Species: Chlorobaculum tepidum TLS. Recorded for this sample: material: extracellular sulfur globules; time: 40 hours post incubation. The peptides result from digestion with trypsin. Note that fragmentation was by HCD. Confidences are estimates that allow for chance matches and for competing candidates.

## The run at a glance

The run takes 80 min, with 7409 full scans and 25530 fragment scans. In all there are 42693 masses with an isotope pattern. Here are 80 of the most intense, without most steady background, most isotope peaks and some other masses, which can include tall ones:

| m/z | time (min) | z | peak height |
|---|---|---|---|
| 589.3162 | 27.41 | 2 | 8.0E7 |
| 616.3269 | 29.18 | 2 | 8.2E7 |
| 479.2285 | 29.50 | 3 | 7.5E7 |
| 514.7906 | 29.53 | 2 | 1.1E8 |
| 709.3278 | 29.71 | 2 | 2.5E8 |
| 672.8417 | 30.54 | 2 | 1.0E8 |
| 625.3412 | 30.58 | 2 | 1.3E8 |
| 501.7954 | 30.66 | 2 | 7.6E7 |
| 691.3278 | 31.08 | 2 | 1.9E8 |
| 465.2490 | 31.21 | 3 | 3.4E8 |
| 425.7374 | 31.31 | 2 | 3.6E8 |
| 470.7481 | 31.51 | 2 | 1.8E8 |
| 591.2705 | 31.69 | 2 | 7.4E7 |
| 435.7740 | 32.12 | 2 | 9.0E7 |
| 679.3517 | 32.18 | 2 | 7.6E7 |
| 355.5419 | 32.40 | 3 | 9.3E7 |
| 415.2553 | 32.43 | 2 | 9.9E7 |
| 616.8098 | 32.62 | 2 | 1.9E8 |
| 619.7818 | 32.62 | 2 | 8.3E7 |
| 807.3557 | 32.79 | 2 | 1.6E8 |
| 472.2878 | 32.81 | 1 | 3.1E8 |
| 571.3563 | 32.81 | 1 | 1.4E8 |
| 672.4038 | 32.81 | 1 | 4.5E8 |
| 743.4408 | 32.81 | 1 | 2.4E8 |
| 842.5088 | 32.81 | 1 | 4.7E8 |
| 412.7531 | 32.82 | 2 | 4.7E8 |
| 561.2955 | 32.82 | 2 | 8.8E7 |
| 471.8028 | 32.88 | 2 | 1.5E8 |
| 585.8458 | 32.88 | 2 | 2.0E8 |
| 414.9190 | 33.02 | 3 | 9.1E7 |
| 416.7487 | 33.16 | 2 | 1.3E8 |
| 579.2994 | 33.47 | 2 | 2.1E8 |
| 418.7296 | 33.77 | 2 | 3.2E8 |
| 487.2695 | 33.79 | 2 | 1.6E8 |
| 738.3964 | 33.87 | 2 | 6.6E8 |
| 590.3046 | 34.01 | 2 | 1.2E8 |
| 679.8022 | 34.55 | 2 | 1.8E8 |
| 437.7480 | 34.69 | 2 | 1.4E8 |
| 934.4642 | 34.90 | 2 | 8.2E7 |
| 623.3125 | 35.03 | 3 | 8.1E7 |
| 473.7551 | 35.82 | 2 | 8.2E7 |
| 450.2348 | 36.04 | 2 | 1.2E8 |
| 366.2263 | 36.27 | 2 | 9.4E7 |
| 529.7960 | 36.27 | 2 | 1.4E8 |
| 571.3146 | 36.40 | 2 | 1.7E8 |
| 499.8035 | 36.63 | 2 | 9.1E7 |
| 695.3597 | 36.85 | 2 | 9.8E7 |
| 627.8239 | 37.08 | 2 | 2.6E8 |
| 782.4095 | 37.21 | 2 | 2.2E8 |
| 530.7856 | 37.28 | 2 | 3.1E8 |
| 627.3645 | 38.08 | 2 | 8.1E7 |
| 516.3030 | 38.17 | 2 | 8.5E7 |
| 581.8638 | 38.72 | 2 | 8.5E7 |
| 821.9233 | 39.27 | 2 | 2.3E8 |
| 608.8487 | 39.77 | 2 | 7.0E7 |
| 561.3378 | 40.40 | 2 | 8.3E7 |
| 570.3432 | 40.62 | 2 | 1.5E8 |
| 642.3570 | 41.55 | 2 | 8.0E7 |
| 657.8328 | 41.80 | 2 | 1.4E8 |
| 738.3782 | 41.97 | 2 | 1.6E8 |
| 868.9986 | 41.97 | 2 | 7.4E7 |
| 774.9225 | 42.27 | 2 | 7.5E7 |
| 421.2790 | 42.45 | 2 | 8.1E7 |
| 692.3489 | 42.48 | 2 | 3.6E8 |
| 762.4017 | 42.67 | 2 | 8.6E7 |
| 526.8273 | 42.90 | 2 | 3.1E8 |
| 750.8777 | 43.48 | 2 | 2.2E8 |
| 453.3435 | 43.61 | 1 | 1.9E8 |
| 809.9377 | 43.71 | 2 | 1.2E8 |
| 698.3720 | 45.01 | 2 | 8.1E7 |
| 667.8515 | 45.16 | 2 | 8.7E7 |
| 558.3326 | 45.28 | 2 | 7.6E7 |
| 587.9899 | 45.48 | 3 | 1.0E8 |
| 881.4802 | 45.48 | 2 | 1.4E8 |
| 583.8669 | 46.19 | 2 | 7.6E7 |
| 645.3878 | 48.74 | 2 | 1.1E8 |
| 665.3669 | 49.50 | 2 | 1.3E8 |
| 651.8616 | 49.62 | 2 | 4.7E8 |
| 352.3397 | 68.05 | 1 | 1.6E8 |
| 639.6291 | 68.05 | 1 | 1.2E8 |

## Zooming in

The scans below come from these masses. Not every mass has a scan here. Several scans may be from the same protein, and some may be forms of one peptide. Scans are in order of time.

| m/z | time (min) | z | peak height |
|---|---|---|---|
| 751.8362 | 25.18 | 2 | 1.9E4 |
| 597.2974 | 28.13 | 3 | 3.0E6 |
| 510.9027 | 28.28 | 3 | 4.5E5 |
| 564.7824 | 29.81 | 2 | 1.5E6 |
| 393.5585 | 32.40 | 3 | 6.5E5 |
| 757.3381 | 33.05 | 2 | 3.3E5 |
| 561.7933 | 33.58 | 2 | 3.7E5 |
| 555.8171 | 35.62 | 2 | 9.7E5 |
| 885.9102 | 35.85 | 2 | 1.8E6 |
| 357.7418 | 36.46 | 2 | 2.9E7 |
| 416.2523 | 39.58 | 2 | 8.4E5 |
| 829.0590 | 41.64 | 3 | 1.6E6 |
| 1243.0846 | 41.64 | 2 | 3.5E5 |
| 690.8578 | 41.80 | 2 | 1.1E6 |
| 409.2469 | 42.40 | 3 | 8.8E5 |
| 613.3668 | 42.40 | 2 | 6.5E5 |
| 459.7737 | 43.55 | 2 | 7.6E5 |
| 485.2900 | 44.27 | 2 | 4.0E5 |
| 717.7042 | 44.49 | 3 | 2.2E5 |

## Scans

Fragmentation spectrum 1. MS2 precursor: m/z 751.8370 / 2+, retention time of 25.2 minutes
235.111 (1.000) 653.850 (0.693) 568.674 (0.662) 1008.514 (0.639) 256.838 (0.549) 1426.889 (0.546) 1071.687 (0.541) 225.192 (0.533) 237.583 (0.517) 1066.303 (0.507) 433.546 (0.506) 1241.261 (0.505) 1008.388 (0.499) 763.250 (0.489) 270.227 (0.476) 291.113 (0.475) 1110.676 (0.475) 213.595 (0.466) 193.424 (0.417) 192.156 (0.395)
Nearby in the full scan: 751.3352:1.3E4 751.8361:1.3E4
Annotation: no assignments
Sequence: not identified

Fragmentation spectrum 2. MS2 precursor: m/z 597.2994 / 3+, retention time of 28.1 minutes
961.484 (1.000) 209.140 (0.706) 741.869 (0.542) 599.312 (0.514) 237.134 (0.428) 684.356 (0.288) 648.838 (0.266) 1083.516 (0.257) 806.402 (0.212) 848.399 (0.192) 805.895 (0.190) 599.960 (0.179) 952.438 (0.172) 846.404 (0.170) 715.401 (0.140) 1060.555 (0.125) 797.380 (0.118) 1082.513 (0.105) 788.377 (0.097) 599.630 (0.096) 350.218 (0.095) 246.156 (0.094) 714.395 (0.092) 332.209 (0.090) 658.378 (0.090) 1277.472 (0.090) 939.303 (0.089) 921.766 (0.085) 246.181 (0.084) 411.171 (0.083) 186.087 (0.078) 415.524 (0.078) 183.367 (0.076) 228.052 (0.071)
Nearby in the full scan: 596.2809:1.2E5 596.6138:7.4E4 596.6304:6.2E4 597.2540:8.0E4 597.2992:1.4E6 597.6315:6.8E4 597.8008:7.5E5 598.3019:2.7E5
Annotation: no assignments
Sequence: none found

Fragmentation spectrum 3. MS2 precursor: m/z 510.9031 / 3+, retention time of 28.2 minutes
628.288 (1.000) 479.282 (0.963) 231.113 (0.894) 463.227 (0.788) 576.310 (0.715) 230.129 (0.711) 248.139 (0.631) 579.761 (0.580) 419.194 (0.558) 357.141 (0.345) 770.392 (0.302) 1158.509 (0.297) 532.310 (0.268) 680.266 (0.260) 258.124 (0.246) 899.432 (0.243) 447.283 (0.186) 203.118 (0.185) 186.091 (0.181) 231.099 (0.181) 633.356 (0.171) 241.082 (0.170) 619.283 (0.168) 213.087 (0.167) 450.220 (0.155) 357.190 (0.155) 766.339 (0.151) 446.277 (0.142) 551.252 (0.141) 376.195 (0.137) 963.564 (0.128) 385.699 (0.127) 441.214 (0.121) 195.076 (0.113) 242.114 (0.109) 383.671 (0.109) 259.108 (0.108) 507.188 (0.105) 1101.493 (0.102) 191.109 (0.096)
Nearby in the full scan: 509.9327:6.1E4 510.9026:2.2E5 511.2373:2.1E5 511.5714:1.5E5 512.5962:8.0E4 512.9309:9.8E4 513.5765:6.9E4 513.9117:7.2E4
Annotation: 376.195 y3, 463.227 y4, 576.310 y5, 357.190 y6²⁺, 770.392 y7, 385.699 y7²⁺, 899.432 y8, 450.220 y8²⁺, 1101.493 y10, 551.252 y10²⁺, 1158.509 y11, 579.761 y11²⁺, 628.288 y12²⁺, 419.194 y12³⁺, 441.214 y8-H2O²⁺, 619.283 y12-H2O²⁺, 258.124 b2-H2O, 259.108 b2-NH3, 248.139 a2, 242.114 int. PGS, 357.141 int. PGSD
Sequence: QFPGSDEGHLSSNR (99%)
Source protein: Ribonuclease 3 (rnc, Q8KAN7)

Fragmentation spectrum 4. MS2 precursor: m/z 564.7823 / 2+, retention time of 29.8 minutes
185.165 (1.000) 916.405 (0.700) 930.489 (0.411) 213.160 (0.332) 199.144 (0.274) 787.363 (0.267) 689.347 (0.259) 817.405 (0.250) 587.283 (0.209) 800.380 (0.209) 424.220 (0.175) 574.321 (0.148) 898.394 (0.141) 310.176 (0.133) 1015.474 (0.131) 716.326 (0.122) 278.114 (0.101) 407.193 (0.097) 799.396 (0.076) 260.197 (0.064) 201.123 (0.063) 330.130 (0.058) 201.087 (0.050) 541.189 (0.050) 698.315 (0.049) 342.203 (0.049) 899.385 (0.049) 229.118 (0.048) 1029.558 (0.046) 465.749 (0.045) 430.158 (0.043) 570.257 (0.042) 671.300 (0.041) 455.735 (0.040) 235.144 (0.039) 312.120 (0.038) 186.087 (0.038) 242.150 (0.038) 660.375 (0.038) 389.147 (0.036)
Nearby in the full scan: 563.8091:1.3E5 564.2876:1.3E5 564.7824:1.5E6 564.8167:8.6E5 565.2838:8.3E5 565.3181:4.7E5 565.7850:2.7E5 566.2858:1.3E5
Annotation: 310.176 y2, 424.220 y3, 587.283 y4, 716.326 y5, 787.363 y6, 916.405 y7, 1015.474 y8, 213.160 b2, 342.203 b3, 407.193 y3-NH3, 570.257 y4-NH3, 698.315 y5-H2O, 898.394 y7-H2O, 899.385 y7-NH3, 185.165 a2, 201.087 int. EA, 201.123 int. VE-CO, 229.118 int. VE, 278.114 int. YN, 312.120 int. EAE-H2O, 330.130 int. EAE
Sequence: LVEAEYNYK (99%)
Source protein: Ribonuclease 3 (rnc, Q8KAN7)

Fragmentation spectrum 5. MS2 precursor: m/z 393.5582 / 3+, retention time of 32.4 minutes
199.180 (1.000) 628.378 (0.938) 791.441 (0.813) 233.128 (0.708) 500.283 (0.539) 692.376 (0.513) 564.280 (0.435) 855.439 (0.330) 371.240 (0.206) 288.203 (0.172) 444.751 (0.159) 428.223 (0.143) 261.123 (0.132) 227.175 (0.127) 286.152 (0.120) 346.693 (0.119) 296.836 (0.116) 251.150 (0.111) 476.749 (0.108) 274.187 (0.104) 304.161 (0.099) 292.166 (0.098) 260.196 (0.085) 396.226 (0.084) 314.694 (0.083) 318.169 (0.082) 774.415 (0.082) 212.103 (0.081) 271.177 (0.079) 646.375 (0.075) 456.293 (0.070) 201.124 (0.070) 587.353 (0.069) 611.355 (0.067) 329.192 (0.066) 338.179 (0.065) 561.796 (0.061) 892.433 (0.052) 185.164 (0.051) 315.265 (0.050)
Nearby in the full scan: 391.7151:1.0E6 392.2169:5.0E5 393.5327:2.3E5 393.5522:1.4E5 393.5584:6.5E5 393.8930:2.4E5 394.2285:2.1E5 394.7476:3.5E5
Annotation: 288.203 y2, 564.280 y4, 692.376 y5, 346.693 y5²⁺, 855.439 y6, 428.223 y6²⁺, 476.749 y7²⁺, 318.169 y7³⁺, 227.175 b2, 271.177 y2-NH3, 371.240 y3-CH4SO, 500.283 y4-CH4SO, 628.378 y5-CH4SO, 314.694 y5-CH4SO²⁺, 338.179 y5-NH3²⁺, 791.441 y6-CH4SO, 396.226 y6-CH4SO²⁺, 444.751 y7-CH4SO²⁺, 199.180 a2
Sequence: LLPYKEM[Oxidation]IR (99%)
Source protein: DNA-directed RNA polymerase subunit omega (CT0248, Q8KFS4)

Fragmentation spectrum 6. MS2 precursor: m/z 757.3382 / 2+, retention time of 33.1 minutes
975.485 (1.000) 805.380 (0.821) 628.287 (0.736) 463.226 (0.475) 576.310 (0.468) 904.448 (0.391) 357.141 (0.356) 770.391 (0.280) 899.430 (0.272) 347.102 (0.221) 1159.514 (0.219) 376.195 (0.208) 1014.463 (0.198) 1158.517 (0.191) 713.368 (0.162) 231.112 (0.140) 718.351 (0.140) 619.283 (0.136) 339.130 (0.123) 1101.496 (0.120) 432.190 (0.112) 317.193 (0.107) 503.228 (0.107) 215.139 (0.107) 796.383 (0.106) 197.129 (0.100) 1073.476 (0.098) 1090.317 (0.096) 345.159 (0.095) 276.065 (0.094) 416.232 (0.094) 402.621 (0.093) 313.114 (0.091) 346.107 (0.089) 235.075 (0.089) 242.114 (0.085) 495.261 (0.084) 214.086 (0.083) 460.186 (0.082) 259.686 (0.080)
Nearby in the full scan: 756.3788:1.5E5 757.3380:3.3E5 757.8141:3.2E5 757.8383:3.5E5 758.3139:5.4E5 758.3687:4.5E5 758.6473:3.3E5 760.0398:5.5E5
Relative to scan 3, this peptide measures about 17.03 Da lighter. Recurring here: scan 3's y3, y4, y5, y7, y8, y10, y11 and y12²⁺.
Annotation: 376.195 y3, 463.226 y4, 576.310 y5, 713.368 y6, 770.391 y7, 899.430 y8, 1014.463 y9, 1101.496 y10, 1158.517 y11, 628.287 y12²⁺, 619.283 y12-H2O²⁺, 339.130 b3-NH3, 231.112 a2, 242.114 int. PGS, 357.141 int. PGSD, 1159.514 y11+i
Sequence: [Gln->pyro-Glu]-QFPGSDEGHLSSNR (99%)
Source protein: Ribonuclease 3 (rnc, Q8KAN7)

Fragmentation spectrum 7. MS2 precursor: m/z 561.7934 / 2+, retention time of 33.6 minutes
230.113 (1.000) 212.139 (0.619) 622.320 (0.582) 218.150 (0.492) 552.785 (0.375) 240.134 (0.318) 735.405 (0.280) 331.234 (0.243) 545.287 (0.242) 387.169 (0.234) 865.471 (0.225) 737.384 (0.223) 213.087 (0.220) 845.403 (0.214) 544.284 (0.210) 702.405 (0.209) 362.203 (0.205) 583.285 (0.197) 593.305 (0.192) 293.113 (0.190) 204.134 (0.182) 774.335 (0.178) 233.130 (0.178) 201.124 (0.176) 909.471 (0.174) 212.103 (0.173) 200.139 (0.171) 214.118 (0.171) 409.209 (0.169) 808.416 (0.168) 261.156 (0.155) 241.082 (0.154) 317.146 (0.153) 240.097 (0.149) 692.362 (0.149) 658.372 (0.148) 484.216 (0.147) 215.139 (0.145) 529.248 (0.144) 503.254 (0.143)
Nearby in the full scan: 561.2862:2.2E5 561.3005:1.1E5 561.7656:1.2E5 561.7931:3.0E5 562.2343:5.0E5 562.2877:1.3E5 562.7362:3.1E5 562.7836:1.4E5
Annotation: 261.156 y2, 737.384 y6, 808.416 y7, 909.471 y8, 214.118 b2, 503.254 y9-H2O²⁺, 845.403 b8-NH3, 552.785 precursor-H2O²⁺
Sequence: VNTADLTFNK (90%)
Source protein: Acyltransferase, HtrB/MsbB family (CT0211, Q8KFV9)

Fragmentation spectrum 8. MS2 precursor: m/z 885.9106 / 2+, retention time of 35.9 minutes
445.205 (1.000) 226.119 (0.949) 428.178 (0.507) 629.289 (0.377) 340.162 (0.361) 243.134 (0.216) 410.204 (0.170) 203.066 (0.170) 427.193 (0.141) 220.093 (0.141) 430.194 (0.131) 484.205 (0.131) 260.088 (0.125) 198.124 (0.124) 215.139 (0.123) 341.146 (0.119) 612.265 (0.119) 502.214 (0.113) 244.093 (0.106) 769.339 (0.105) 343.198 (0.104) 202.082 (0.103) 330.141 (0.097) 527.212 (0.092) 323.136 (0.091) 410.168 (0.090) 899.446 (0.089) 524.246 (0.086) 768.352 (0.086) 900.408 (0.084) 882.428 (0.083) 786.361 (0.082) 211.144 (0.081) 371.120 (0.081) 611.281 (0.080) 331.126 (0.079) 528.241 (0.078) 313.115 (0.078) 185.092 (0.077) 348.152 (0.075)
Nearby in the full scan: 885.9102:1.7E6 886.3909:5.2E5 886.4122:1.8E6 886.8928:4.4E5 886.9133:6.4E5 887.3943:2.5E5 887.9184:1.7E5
Annotation: 220.093 y2, 348.152 y3, 445.205 y4, 629.289 y6, 243.134 b2, 502.214 b5, 786.361 b8, 899.446 b9, 202.082 y2-H2O, 203.066 y2-NH3, 330.141 y3-H2O, 331.126 y3-NH3, 427.193 y4-H2O, 428.178 y4-NH3, 611.281 y6-H2O, 612.265 y6-NH3, 484.205 b5-H2O, 768.352 b8-H2O, 769.339 b8-NH3, 882.428 b9-NH3, 215.139 a2, 185.092 int. PS, 198.124 int. PQ-CO, 226.119 int. PQ, 244.093 int. NE, 260.088 int. SGD, 323.136 int. NEP-H2O, 340.162 int. PQN, 341.146 int. NEP, 410.204 int. PSPQ, 524.246 int. PSPQN
Sequence: LESGDLGNLNEPSPQNS (99%)
Source protein: Ribonuclease 3 (rnc, Q8KAN7)

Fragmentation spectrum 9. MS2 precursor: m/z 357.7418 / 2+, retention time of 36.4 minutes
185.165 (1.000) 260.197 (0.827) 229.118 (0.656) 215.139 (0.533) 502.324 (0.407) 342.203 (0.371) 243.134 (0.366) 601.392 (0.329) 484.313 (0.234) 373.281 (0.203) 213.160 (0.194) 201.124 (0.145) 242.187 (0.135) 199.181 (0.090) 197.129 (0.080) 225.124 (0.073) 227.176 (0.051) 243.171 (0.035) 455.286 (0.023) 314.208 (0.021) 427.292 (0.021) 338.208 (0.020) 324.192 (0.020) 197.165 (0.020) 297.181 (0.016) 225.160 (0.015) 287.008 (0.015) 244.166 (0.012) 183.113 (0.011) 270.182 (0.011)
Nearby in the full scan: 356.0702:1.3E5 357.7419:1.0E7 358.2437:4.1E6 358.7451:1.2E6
Annotation: no assignments
Sequence: not identified

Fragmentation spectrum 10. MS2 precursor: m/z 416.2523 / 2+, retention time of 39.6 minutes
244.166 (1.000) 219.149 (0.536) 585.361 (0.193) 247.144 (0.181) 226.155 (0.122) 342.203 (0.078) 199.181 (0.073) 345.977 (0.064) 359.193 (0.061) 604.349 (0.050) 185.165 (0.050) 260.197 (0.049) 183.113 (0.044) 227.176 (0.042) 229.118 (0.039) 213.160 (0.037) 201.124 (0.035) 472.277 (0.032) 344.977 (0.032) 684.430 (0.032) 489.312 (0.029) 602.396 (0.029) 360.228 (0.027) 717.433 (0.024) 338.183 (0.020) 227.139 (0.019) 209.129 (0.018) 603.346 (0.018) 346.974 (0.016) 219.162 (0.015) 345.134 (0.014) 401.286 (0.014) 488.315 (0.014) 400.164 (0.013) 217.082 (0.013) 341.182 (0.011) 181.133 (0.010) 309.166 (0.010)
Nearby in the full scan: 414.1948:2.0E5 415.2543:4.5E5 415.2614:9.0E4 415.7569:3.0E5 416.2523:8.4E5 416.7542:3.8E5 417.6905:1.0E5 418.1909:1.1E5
Annotation: 244.166 y2, 359.193 y3, 472.277 y4, 585.361 y5, 684.430 y6, 247.144 b2, 360.228 b3, 226.155 y2-H2O, 227.139 y2-NH3, 341.182 y3-H2O, 219.149 a2, 185.165 int. VL-CO, 199.181 int. LI-CO, 201.124 int. ID-CO, 213.160 int. VL, 227.176 int. LI, 229.118 int. ID, 342.203 int. LID
Sequence: FVLIDPK (99%)
Source protein: DNA translocase FtsK (ftsK, Q8KBK0)

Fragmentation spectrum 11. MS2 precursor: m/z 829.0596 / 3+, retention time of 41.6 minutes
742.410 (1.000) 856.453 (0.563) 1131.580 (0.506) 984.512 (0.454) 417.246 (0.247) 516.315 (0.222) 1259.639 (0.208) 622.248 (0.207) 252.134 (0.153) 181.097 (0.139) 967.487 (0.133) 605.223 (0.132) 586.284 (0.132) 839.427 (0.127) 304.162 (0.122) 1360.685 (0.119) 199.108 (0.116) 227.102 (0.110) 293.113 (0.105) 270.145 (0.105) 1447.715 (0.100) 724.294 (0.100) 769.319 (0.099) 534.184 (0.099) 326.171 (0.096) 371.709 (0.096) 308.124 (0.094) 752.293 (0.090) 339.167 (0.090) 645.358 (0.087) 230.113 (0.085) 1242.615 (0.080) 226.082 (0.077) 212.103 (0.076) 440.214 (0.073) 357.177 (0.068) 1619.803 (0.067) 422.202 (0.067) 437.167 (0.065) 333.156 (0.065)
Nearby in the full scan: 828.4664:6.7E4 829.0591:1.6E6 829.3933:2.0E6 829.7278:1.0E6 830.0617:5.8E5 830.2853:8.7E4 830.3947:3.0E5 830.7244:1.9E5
Annotation: 304.162 y2, 417.246 y3, 516.315 y4, 645.358 y5, 742.410 y6, 371.709 y6²⁺, 856.453 y7, 984.512 y8, 1131.580 y9, 1259.639 y10, 1360.685 y11, 1447.715 y12, 1619.803 y14, 308.124 b3, 437.167 b4, 622.248 b6, 769.319 b7, 839.427 y7-NH3, 967.487 y8-NH3, 1242.615 y10-NH3, 534.184 b5-NH3, 605.223 b6-NH3, 752.293 b7-NH3, 181.097 int. PT-H2O, 199.108 int. PT, 212.103 int. NP, 227.102 int. PE, 230.113 int. TQ, 252.134 int. PTA-H2O, 270.145 int. PTA, 293.113 int. YE, 326.171 int. PEV, 333.156 int. NAF, 357.177 int. PTAS, 440.214 int. NPEV, 586.284 int. PTASTQ
Sequence: SGYENAFPTASTQFQNPEVLER (99%)
Source protein: Polysulfide reductase, subunit B, putative (CT2241, Q8KAC2)

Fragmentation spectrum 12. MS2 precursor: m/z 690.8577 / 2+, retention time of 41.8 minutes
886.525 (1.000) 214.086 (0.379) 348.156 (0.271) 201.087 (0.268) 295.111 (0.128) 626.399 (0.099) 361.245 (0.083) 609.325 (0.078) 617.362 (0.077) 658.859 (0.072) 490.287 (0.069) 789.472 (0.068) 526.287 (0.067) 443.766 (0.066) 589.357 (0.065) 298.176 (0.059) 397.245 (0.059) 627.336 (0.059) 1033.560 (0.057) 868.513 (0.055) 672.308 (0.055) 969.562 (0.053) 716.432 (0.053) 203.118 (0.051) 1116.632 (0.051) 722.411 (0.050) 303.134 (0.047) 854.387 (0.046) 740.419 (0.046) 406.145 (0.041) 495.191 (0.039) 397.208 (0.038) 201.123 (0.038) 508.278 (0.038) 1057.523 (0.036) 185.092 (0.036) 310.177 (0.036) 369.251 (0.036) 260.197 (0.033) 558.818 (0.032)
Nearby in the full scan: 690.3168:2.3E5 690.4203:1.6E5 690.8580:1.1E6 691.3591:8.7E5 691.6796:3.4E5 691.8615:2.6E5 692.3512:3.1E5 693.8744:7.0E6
Annotation: 260.197 y2, 361.245 y3, 490.287 y4, 589.357 y5, 789.472 y7, 886.525 y8, 443.766 y8²⁺, 1033.560 y9, 201.087 b2, 348.156 b3, 495.191 b4, 868.513 y8-H2O, 969.562 y9-CH4SO, 508.278 y9-H2O²⁺, 1116.632 y10-CH4SO, 1057.523 b10-CH4SO, 658.859 precursor-CH4SO²⁺, 185.092 int. PS, 201.123 int. SL, 295.111 int. FM[Oxidation], 298.176 int. PSL, 397.245 int. PSLV, 526.287 int. PSLVE, 627.336 int. PSLVET
Sequence: AEFM[Oxidation]PSLVETLK (99%)
Source protein: Heterodisulfide reductase, putative (CT0868, Q8KE24)

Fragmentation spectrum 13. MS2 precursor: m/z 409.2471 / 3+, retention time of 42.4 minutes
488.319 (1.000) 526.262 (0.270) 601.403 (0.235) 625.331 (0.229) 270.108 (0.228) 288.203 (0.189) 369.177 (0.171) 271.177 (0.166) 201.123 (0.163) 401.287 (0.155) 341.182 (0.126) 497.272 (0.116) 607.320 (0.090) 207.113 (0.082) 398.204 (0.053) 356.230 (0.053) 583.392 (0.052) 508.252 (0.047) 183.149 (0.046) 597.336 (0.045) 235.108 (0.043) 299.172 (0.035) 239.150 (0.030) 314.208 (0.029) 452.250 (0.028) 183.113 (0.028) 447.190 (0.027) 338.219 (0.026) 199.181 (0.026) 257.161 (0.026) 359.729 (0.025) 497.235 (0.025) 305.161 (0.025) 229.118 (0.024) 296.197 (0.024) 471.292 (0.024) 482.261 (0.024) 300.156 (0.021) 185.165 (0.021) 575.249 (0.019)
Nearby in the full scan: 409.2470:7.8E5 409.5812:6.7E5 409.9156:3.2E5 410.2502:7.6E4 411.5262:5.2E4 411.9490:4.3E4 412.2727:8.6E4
Annotation: 288.203 y2, 401.287 y3, 488.319 y4, 601.403 y5, 257.161 b3, 526.262 b6, 625.331 b7, 271.177 y2-NH3, 471.292 y4-NH3, 583.392 y5-H2O, 239.150 b3-H2O, 508.252 b6-H2O, 607.320 b7-H2O, 597.336 a7, 183.113 int. LS-H2O, 201.123 int. LS, 270.108 int. PGD, 296.197 int. LSI-H2O, 314.208 int. LSI, 369.177 int. PGDV, 398.204 int. KPGD, 482.261 int. PGDVL
Sequence: GAKPGDVLSILR (99%)
Source protein: Heterodisulfide reductase, putative (CT0868, Q8KE24)

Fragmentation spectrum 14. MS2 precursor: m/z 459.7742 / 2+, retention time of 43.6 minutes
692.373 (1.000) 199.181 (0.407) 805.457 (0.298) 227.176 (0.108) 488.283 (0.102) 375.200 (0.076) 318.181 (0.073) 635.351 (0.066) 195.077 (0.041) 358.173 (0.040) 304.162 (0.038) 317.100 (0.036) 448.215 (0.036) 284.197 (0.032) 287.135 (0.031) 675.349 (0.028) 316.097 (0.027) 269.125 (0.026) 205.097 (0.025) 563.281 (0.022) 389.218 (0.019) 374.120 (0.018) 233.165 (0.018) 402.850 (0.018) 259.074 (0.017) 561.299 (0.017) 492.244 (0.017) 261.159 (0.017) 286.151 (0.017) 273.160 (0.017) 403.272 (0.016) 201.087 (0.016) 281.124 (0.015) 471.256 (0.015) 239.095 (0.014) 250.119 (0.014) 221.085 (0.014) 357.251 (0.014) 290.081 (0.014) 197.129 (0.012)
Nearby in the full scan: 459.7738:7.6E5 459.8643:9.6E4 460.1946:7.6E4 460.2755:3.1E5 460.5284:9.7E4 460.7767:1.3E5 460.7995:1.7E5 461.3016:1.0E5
Annotation: 304.162 y2, 375.200 y3, 488.283 y4, 635.351 y5, 318.181 y5²⁺, 692.373 y6, 805.457 y7, 227.176 b2, 284.197 b3, 286.151 y2-H2O, 287.135 y2-NH3, 358.173 y3-NH3, 471.256 y4-NH3, 675.349 y6-NH3, 199.181 a2, 201.087 int. AE, 205.097 int. GF, 233.165 int. FL-CO, 261.159 int. FL, 389.218 int. GFLA
Sequence: ILGFLAER (99%)
Source protein: CBS domain-containing protein (CT1051, Q8KDJ9)

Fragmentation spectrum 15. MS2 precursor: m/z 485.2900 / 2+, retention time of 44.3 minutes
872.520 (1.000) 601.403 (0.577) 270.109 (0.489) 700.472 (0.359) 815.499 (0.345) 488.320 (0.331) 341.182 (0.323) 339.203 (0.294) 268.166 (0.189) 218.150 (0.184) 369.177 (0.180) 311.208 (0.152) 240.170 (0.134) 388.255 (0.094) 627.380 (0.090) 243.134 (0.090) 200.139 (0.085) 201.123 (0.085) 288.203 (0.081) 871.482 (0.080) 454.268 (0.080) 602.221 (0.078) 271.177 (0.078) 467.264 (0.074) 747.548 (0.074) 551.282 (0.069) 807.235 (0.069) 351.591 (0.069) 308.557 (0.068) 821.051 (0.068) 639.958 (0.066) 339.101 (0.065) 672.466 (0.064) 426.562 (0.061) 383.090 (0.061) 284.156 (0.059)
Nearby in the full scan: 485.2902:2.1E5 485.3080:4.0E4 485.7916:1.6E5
Relative to scan 13, this peptide measures about 256.15 Da lighter. Recurring here: scan 13's y2, y4 and y5. Moved by the same mass: that scan's b6 to 270.109 (b3 here), b7 to 369.177 (b4 here).
Annotation: 288.203 y2, 488.320 y4, 601.403 y5, 700.472 y6, 815.499 y7, 872.520 y8, 270.109 b3, 369.177 b4, 271.177 y2-NH3, 551.282 b6-H2O, 341.182 a4, 201.123 int. LS
Sequence: PGDVLSILR (99%)
Source protein: Heterodisulfide reductase, putative (CT0868, Q8KE24)

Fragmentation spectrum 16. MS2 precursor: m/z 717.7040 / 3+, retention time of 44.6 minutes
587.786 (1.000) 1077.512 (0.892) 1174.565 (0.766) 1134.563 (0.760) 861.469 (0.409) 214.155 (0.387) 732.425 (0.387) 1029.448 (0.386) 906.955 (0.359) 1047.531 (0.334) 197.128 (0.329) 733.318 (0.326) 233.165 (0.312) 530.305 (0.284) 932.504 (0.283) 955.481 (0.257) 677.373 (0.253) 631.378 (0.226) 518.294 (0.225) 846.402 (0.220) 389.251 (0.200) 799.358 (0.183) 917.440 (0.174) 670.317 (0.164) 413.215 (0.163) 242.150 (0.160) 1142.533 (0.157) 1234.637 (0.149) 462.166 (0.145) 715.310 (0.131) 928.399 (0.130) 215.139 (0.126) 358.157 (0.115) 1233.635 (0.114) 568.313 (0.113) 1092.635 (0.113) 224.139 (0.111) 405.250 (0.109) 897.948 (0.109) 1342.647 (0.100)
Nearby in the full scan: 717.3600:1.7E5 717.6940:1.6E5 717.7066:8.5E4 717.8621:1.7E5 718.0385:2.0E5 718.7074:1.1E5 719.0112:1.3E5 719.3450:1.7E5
Annotation: 413.215 y3, 670.317 y6, 799.358 y7, 928.399 y8, 1029.448 y9, 1142.533 y10, 1342.647 y12, 906.955 y16²⁺, 955.481 y17²⁺, 242.150 b2, 897.948 y16-H2O²⁺, 224.139 b2-H2O, 214.155 a2, 405.250 int. LPPP, 568.313 int. PPPLY
Sequence: QLPPPLYTVITEEGAEHEK (99%)
Source protein: Ribonuclease 3 (rnc, Q8KAN7)
Likely co-fragmented peptide: M[Oxidation]GQEITGIAVSDAETLETIR (3+), giving 389.251 y3, 462.166 b4, 518.294 y4, 631.378 y5, 732.425 y6, 733.318 b7, 846.402 b8, 861.469 y7, 917.440 b9, 932.504 y8, 1047.531 y9, 1134.563 y10, 1233.635 y11

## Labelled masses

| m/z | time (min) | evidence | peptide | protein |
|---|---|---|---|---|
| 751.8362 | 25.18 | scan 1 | unknown | - |
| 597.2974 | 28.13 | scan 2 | unknown | - |
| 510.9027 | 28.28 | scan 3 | QFPGSDEGHLSSNR | rnc |
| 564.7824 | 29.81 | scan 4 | LVEAEYNYK | rnc |
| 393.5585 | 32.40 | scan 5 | LLPYKEM[Oxidation]IR | DNA-directed RNA polymerase subunit omega (Q8KFS4) |
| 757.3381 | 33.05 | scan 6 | [Gln->pyro-Glu]-QFPGSDEGHLSSNR | rnc |
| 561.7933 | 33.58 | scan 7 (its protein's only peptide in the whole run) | VNTADLTFNK | Acyltransferase, HtrB/MsbB family (Q8KFV9) (rests on one peptide) |
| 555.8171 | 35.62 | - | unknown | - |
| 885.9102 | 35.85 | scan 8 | LESGDLGNLNEPSPQNS | rnc |
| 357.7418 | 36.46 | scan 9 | unknown | - |
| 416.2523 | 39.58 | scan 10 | FVLIDPK | ftsK |
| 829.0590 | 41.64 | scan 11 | SGYENAFPTASTQFQNPEVLER | Polysulfide reductase, subunit B, putative (Q8KAC2) |
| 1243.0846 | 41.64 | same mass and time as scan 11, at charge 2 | SGYENAFPTASTQFQNPEVLER | Polysulfide reductase, subunit B, putative (Q8KAC2) |
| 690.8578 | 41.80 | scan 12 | AEFM[Oxidation]PSLVETLK | Heterodisulfide reductase, putative (Q8KE24) |
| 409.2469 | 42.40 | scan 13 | GAKPGDVLSILR | Heterodisulfide reductase, putative (Q8KE24) |
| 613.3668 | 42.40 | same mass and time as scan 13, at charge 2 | GAKPGDVLSILR | Heterodisulfide reductase, putative (Q8KE24) |
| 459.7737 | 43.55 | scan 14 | ILGFLAER | CBS domain-containing protein (Q8KDJ9) |
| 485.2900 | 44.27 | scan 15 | PGDVLSILR | Heterodisulfide reductase, putative (Q8KE24) |
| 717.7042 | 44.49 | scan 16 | QLPPPLYTVITEEGAEHEK | rnc |

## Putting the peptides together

- Scans 3, 4, 6, 8 and 16: 4 peptides of Ribonuclease 3 (rnc, Q8KAN7). These scans cover residues 93-106, 183-191, 202-220 and 256-272 of its 272 residues.
- Scans 12, 13 and 15: 3 peptides of Heterodisulfide reductase, putative (CT0868, Q8KE24). These scans cover residues 85-96 and 194-205 of its 391 residues.